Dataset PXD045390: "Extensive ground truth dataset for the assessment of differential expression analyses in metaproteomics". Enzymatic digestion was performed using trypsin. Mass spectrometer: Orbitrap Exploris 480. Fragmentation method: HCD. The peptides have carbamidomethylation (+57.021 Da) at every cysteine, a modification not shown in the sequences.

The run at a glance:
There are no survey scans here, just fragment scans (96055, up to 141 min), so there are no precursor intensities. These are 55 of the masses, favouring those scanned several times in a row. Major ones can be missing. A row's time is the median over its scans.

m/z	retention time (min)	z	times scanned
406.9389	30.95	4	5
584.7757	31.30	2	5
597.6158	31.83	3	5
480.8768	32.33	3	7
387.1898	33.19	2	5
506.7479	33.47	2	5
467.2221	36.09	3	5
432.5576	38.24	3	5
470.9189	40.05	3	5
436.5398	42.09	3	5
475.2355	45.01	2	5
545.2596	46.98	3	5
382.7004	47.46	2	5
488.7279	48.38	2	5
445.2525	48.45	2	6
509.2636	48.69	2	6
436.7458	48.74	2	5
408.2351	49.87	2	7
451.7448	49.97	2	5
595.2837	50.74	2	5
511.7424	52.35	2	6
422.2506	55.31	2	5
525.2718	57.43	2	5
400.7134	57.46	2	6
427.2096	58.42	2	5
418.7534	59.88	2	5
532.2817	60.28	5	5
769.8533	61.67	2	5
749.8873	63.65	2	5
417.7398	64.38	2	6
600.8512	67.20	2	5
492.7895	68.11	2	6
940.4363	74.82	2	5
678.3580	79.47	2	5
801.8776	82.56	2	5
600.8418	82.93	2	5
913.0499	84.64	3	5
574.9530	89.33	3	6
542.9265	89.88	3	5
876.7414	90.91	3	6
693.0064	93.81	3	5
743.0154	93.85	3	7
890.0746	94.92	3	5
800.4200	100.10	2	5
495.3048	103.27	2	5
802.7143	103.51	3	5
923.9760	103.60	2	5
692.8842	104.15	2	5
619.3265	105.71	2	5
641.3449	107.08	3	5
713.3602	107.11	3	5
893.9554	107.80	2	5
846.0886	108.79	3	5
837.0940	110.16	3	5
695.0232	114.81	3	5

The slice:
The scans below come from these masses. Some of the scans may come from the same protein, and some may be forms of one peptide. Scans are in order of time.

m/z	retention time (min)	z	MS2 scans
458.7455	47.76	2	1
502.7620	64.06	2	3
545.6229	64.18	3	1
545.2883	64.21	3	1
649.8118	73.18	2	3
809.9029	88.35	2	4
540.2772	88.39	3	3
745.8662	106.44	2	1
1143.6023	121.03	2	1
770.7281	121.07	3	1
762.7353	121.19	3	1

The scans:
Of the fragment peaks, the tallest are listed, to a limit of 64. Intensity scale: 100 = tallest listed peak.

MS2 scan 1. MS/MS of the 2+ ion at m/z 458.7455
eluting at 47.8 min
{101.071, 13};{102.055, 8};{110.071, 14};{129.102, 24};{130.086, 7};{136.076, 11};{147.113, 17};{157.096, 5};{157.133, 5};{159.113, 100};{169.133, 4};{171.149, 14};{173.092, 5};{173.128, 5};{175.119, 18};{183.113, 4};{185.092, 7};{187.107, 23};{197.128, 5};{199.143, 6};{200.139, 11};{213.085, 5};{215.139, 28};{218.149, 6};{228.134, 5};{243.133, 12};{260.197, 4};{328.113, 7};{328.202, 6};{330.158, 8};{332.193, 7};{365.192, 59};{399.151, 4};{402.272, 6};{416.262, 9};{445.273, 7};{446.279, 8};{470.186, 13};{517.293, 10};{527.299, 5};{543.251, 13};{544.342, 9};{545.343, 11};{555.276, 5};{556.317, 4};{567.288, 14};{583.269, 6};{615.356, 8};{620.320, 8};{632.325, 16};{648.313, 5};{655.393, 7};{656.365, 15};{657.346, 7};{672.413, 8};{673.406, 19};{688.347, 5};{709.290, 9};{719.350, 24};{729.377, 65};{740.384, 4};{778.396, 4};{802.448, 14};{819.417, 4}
Potential peptides: {"SVPDDAALK with an M+1 precursor": "very strong, 99%"}
Identified fragments: 159.11 a2, 729.38 y7, 365.19 y7++, 129.10 y1-H2O, 187.11 b2, 147.11 y1, 632.33 y6, 470.19 int PDDAA, 517.29 y5, 130.09 y1-NH3, 328.11 int PDD, 583.27 int PDDAAL, 402.27 y4, 399.15 int PDDA, 260.20 y2

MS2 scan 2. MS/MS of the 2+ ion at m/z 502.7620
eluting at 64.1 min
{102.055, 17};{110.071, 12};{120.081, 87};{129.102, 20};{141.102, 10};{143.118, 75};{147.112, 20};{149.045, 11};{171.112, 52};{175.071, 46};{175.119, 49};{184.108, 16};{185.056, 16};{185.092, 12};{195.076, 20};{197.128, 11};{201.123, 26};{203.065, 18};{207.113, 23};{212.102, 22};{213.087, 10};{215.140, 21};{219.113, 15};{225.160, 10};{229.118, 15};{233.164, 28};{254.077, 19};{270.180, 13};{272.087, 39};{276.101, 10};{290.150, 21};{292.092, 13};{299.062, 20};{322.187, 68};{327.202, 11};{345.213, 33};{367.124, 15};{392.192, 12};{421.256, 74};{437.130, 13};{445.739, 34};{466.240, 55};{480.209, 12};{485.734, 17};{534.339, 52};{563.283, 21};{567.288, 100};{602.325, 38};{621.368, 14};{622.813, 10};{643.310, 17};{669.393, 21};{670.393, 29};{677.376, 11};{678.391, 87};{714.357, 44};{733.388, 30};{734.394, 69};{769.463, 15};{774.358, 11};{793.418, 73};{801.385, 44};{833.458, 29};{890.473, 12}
Potential peptides: {"NPDGSIVFR": "very strong, 99%"}
Identified fragments: 120.08 Imm-F, 678.39 y6, 421.26 y3, 793.42 y7, 322.19 y2, 534.34 y4, 175.12 y1, 445.74 y8++, 212.10 b2, 195.08 b2-NH3, 184.11 a2, 367.12 b4-NH3, 621.37 y5, 890.47 y8
Probably co-isolated: GLVGIAM(ox)PTK (2+, m/z 501.79): 147.11 y1, 171.11 b2, 270.18 b3, 327.20 b4, 345.21 y3, 563.28 y5, 733.39 y7

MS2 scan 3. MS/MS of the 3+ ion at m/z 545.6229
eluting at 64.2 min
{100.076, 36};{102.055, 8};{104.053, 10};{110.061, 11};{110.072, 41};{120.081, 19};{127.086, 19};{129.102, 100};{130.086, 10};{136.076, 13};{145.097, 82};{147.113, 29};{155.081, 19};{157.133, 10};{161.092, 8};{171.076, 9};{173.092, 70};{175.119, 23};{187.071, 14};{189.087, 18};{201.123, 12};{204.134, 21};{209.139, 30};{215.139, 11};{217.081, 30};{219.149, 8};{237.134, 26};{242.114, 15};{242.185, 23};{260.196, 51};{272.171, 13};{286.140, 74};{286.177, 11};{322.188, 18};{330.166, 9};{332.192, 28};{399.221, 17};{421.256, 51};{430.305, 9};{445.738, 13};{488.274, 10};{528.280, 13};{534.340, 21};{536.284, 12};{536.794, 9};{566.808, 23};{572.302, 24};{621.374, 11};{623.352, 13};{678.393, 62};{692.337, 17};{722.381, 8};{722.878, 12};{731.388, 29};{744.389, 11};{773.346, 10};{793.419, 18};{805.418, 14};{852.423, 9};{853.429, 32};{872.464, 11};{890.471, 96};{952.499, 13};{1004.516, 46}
Potential peptides: {"ATSEIKNPDGSIVFR with an M+1 precursor": "very strong, 99%"}
Identified fragments: 890.47 y8, 145.10 a2, 173.09 b2, 678.39 y6, 421.26 y3, 1004.52 y9, 217.08 int SE, 731.39 y13++, 175.12 y1, 566.81 y10++, 242.19 int IK, 534.34 y4, 155.08 b2-H2O, 120.08 Imm-F, 793.42 y7, 189.09 int TS, 322.19 y2, 242.11 b3-H2O, 623.35 y11++, 445.74 y8++, 201.12 int SI, 722.88 y13-NH3++, 872.46 y8-H2O, 621.37 y5, 744.39 b7, 171.08 int TS-H2O, 330.17 int SEI, 102.06 Imm-E, 161.09 int TS-CO, 722.38 y13-H2O++

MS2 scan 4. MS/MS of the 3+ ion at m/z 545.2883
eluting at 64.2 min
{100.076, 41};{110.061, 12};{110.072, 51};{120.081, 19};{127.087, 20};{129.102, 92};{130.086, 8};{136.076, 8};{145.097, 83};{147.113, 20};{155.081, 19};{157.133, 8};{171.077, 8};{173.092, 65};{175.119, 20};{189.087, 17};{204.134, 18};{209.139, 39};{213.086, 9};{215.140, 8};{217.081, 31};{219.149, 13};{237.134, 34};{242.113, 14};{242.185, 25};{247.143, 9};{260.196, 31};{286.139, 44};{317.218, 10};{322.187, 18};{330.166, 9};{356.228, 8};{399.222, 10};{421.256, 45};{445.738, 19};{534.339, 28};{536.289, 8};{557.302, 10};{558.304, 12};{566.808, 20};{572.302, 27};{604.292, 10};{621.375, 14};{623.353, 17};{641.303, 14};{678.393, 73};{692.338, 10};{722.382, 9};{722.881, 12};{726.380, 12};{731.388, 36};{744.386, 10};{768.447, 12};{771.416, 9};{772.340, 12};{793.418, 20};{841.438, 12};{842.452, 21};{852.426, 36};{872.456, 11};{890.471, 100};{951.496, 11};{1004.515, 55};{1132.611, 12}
Compared with scan 2, the neutral mass is about 629.33 Da heavier. Recurring here: scan 2's y2, y3, y4, y5, y6, y7, y8 and y8++. Moved by the same mass: that scan's b2 to 841.44 (b8 here).
Potential peptides: {"ATSEIKNPDGSIVFR": "very strong, 99%"}
Identified fragments: 890.47 y8, 145.10 a2, 678.39 y6, 173.09 b2, 1004.52 y9, 421.26 y3, 731.39 y13++, 217.08 int SE, 534.34 y4, 242.19 int IK, 566.81 y10++, 793.42 y7, 175.12 y1, 155.08 b2-H2O, 120.08 Imm-F, 445.74 y8++, 322.19 y2, 189.09 int TS, 623.35 y11++, 242.11 b3-H2O, 621.38 y5, 219.15 int VF-CO, 726.38 b7-H2O, 841.44 b8, 722.88 y13-NH3++, 1132.61 y10, 872.46 y8-H2O, 744.39 b7, 247.14 int VF, 330.17 int SEI, 722.38 y13-H2O++, 213.09 int PD, 171.08 int TS-H2O, 356.23 int IKN
Probably co-isolated: HVADAFMLGK (2+, m/z 544.78): 147.11 y1, 204.13 y2, 237.13 b2, 317.22 y3, 641.30 b6, 772.34 b7, 852.43 y8, 951.50 y9

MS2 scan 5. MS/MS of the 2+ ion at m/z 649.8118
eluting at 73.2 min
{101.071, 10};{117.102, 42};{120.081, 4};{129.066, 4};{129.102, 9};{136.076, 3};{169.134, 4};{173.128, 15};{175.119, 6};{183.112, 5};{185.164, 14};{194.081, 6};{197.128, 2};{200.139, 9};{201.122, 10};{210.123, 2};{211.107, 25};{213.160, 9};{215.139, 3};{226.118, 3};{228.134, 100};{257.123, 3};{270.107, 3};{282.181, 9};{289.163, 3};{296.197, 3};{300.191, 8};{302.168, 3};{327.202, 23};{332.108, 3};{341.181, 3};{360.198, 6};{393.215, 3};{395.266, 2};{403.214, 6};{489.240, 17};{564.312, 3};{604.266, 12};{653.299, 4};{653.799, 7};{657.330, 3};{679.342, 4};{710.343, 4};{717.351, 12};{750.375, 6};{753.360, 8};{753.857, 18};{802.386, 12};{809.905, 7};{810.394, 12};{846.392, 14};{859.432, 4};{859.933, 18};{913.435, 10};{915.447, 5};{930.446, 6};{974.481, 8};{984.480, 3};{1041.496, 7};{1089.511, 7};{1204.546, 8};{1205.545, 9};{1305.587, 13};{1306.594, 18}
Potential peptides: {"AGQGAYADIEFR with an M+1 precursor": "strong, 90%"}
Identified fragments: 913.44 y7, 101.07 a2, 1041.50 y9, 175.12 y1, 750.38 y6, 120.08 Imm-F, 679.34 y5, 129.07 b2, 984.48 y8, 257.12 b3, 136.08 Imm-Y, 564.31 y4

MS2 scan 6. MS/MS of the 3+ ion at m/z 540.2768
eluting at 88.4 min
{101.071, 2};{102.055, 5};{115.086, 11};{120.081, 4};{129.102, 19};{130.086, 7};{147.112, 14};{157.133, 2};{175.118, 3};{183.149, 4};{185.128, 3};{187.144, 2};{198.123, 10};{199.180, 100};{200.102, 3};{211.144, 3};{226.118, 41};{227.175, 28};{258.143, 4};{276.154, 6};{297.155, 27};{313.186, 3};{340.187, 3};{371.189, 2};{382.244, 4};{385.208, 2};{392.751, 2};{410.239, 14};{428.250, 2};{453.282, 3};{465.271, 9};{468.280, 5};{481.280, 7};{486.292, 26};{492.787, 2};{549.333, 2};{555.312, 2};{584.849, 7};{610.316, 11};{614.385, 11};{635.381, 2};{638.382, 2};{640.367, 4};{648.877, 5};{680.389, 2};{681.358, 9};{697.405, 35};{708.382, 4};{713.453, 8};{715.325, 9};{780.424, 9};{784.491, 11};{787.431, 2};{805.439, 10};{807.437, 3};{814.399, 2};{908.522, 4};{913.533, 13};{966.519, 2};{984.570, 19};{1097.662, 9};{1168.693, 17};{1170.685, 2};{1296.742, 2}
Potential peptides: {"KVEENDVPSFLWR": "strong, 90%"}
Identified fragments: 805.44 y6, 715.33 b6, 102.06 Imm-E, 120.08 Imm-F, 708.38 y5, 340.19 b3-NH3, 175.12 y1, 211.14 b2-NH3, 814.40 b7, 787.43 y6-H2O
Probably co-isolated: IIPQALAEAVKPIEK (3+, m/z 540.66): 147.11 y1, 227.18 b2, 276.15 y2, 486.29 y4, 614.39 y5, 713.45 y6, 784.49 y7, 913.53 y8, 984.57 y9, 1097.66 y10, 1168.69 y11

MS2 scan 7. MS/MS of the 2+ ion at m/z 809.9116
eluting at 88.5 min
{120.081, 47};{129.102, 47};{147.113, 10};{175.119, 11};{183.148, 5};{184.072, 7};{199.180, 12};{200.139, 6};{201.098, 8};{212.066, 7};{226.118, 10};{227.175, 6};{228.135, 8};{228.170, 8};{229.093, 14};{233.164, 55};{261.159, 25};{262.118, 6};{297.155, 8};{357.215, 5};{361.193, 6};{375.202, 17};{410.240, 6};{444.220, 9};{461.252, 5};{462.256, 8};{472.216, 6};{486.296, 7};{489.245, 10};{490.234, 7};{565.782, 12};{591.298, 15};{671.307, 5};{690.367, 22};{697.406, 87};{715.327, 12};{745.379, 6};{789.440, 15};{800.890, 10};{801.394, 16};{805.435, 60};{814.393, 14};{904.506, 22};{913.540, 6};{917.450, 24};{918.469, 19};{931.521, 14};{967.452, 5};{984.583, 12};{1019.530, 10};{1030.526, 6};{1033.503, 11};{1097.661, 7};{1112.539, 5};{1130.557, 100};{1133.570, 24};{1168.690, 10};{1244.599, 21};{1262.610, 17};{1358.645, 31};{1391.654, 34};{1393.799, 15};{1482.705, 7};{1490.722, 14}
Same neutral mass as scan 6, at another charge and at about the same time. Shared peaks include scan 6's b6, b7, y1 and y6.
Potential peptides: {"KVEENDVPSFLWR": "very strong, 99%"}
Identified fragments: 805.44 y6, 120.08 Imm-F, 1391.65 y11, 1133.57 y9, 904.51 y7, 690.37 y5-H2O, 1244.60 y10-H2O, 1262.61 y10, 801.39 prec-NH3++, 1490.72 y12, 814.39 b7, 715.33 b6, 175.12 y1, 1019.53 y8, 228.17 b2, 357.22 b3
Probably co-isolated: FINNPDEVVEDTVK (2+, m/z 809.90): 147.11 y1, 261.16 b2, 375.20 b3, 462.26 y4, 489.25 b4, 591.30 y5, 1033.50 y9, 1130.56 y10, 1358.65 y12

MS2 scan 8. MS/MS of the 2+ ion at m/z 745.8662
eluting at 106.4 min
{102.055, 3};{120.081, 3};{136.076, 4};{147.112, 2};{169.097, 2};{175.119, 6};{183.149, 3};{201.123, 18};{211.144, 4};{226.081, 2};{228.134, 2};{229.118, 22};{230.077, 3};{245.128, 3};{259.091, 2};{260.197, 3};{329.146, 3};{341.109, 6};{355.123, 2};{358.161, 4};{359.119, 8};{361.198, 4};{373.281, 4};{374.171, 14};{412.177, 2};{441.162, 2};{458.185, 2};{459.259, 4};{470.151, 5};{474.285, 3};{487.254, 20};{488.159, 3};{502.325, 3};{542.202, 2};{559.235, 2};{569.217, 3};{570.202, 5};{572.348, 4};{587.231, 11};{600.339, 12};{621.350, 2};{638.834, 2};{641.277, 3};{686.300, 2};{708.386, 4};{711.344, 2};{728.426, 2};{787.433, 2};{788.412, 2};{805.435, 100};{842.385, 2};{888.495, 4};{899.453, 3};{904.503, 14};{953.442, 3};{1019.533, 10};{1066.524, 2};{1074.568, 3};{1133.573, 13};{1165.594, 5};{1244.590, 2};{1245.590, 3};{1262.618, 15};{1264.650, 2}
Against scan 6, this peptide measures about 128.09 Da lighter. Shared peaks include that scan's y1, y5 and y6. Moved by the same mass: scan 6's b6 to 587.23 (b5 here), b7 to 686.30 (b6 here).
Potential peptides: {"VEENDVPSFLWR": "very strong, 99%"}
Identified fragments: 805.44 y6, 229.12 b2, 201.12 a2, 1262.62 y10, 904.50 y7, 1133.57 y9, 587.23 b5, 1019.53 y8, 359.12 int END, 341.11 int END-H2O, 175.12 y1, 570.20 b5-NH3, 708.39 y5, 361.20 y2, 358.16 b3, 230.08 int ND, 120.08 Imm-F, 488.16 int EEND, 569.22 b5-H2O, 1245.59 y10-NH3, 474.29 y3, 102.06 Imm-E, 329.15 int NDV, 686.30 b6, 788.41 y6-NH3, 259.09 int EE, 559.24 a5, 621.35 y4, 458.19 int ENDV

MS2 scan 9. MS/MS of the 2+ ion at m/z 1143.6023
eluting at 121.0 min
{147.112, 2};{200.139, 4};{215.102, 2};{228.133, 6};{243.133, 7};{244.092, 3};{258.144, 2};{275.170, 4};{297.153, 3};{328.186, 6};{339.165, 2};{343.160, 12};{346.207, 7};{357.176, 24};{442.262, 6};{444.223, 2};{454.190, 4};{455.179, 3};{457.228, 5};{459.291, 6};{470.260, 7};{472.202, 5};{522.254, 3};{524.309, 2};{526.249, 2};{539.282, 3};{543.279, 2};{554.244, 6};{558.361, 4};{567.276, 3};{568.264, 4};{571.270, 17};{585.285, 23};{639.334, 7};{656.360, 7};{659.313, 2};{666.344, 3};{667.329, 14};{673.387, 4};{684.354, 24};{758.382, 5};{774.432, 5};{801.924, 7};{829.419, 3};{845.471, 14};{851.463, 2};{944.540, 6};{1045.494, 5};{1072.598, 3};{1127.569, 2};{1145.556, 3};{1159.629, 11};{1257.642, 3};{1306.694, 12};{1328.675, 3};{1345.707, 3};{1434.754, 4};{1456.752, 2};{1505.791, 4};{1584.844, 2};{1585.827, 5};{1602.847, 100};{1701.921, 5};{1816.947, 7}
Potential peptides: {"LENIDVPAQFSQVATDVLAQK": "very strong, 99%"}
Identified fragments: 1602.85 y15, 684.35 b6, 357.18 b3, 585.29 b5, 667.33 b6-NH3, 845.47 y8, 343.16 int NID, 1306.69 y12, 1159.63 y11, 801.92 y15++, 470.26 b4, 1816.95 y17, 346.21 y3, 656.36 y6-NH3, 243.13 b2, 459.29 y4, 328.19 int IDV, 442.26 y4-NH3, 228.13 int NI, 944.54 y9, 774.43 y7, 1701.92 y16, 472.20 int ENID, 1585.83 y15-NH3, 200.14 int NI-CO, 1434.75 y13, 568.26 b5-NH3, 275.17 y2, 558.36 y5, 1505.79 y14, 673.39 y6, 297.15 int PAQ, 567.28 b5-H2O, 1072.60 y10, 244.09 int EN, 666.34 b6-H2O, 1584.84 y15-H2O, 851.46 y16++, 659.31 int PAQFSQ, 444.22 int PAQF, 1127.57 b10, 147.11 y1, 339.17 b3-H2O, 215.10 int DV, 258.14 y2-NH3

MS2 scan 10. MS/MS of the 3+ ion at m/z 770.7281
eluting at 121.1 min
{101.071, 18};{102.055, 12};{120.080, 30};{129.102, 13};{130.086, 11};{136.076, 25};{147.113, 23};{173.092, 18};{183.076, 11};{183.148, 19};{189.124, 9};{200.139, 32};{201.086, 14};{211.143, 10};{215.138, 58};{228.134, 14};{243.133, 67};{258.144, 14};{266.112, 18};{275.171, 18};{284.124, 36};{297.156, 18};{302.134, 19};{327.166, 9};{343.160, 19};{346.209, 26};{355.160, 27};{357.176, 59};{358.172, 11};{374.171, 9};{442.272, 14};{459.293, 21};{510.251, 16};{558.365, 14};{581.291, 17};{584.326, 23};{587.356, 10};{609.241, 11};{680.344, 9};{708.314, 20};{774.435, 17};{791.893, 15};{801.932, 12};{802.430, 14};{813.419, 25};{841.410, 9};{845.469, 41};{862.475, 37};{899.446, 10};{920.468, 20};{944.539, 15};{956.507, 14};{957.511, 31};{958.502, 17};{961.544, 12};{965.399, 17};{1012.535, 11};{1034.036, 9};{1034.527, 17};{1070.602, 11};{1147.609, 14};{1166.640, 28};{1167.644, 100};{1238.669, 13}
Against scan 9, this peptide measures about 23.97 Da heavier. The peaks in common include that scan's y2, y3, y4, y5, y7, y8, y9 and y15++. Shifted by that mass: scan 9's b6 to 708.31.
Potential peptides: {"LENIDVPAQFSQVATDVLAQK, carrying an aluminium ion in place of three protons (+23.958 Da) at an undetermined site": "strong, 90%"}
Identified fragments: 243.13 b2, 357.18 b3, 215.14 a2, 845.47 y8, 120.08 Imm-F, 346.21 y3, 147.11 y1, 459.29 y4, 708.31 b6, 101.07 Imm-Q, 275.17 y2, 297.16 int PAQ, 774.44 y7, 1034.53 y19++, 944.54 y9, 558.37 y5, 442.27 y4-NH3, 802.43 y15++ M+1, 258.14 y2-NH3, 129.10 y1-H2O, 102.06 Imm-E, 801.93 y15++, 609.24 b5, 130.09 y1-NH3

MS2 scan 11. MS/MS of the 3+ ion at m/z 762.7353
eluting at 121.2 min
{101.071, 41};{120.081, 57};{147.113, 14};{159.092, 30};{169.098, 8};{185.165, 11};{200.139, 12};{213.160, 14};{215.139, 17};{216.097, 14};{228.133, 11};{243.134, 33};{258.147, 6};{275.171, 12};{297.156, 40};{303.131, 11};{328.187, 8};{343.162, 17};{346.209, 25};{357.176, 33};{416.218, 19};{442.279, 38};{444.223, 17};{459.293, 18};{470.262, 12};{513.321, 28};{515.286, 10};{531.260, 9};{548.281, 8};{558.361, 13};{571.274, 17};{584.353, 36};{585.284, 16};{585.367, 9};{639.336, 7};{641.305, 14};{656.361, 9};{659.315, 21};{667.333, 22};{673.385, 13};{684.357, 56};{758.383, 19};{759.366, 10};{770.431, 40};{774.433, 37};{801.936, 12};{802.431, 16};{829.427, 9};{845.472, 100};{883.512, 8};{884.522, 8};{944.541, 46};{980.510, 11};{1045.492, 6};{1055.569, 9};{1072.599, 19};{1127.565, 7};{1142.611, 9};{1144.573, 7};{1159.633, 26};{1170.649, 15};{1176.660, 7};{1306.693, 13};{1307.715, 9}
Same neutral mass as scan 9, at another charge and at about the same time. Shared peaks include scan 9's y6, y7, y8, y9, y10, y11, y12 and y15++.
Potential peptides: {"LENIDVPAQFSQVATDVLAQK": "very strong, 99%"}
Identified fragments: 845.47 y8, 120.08 Imm-F, 684.36 b6, 944.54 y9, 101.07 Imm-Q, 297.16 int PAQ, 774.43 y7, 357.18 b3, 243.13 b2, 1159.63 y11, 346.21 y3, 667.33 b6-NH3, 659.32 int PAQFSQ, 1072.60 y10, 459.29 y4, 343.16 int NID, 215.14 a2, 444.22 int PAQF, 802.43 y15++ M+1, 585.28 b5, 213.16 int VL, 216.10 int SQ, 147.11 y1, 673.39 y6, 1306.69 y12, 558.36 y5, 470.26 b4, 200.14 int NI-CO, 275.17 y2, 801.94 y15++, 980.51 b9, 185.17 int VL-CO, 228.13 int NI, 656.36 y6-NH3, 1142.61 y11-NH3, 531.26 int PAQFS, 1055.57 y10-NH3, 169.10 int PA, 328.19 int IDV, 1127.57 b10, 258.15 y2-NH3
Probably co-isolated: SSQLVQLMQQEEIWAAPIGR (3+, m/z 762.06): 303.13 b3, 442.28 y4, 515.29 b5, 584.35 y6, 770.43 y7, 883.51 y8

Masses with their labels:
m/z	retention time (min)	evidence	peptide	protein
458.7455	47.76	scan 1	SVPDDAALK with an M+1 precursor	Vitamin B12-dependent ribonucleotide reductase (Q1MHX2)
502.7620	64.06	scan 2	NPDGSIVFR	Vitamin B12-dependent ribonucleotide reductase (Q1MHX2)
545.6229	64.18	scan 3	ATSEIKNPDGSIVFR with an M+1 precursor	Vitamin B12-dependent ribonucleotide reductase (Q1MHX2)
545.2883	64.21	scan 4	ATSEIKNPDGSIVFR	Vitamin B12-dependent ribonucleotide reductase (Q1MHX2)
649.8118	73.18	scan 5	AGQGAYADIEFR with an M+1 precursor	Vitamin B12-dependent ribonucleotide reductase (Q1MHX2)
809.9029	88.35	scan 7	KVEENDVPSFLWR	Vitamin B12-dependent ribonucleotide reductase (Q1MHX2)
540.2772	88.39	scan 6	KVEENDVPSFLWR	Vitamin B12-dependent ribonucleotide reductase (Q1MHX2)
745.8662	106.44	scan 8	VEENDVPSFLWR	Vitamin B12-dependent ribonucleotide reductase (Q1MHX2)
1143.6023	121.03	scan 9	LENIDVPAQFSQVATDVLAQK	Vitamin B12-dependent ribonucleotide reductase (Q1MHX2)
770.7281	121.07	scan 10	LENIDVPAQFSQVATDVLAQK with an aluminium ion in place of three protons (+23.958 Da) (unlocalised)	Vitamin B12-dependent ribonucleotide reductase (Q1MHX2)
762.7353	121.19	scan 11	LENIDVPAQFSQVATDVLAQK	Vitamin B12-dependent ribonucleotide reductase (Q1MHX2)

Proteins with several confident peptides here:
- Scans 1, 2, 3, 4, 5, 6, 7, 8, 9, 10 and 11: 7 peptides of Vitamin B12-dependent ribonucleotide reductase (RL1945, Q1MHX2, Rhizobium johnstonii). These scans cover residues 10-21, 23-58 and 71-92 of its 1271 residues.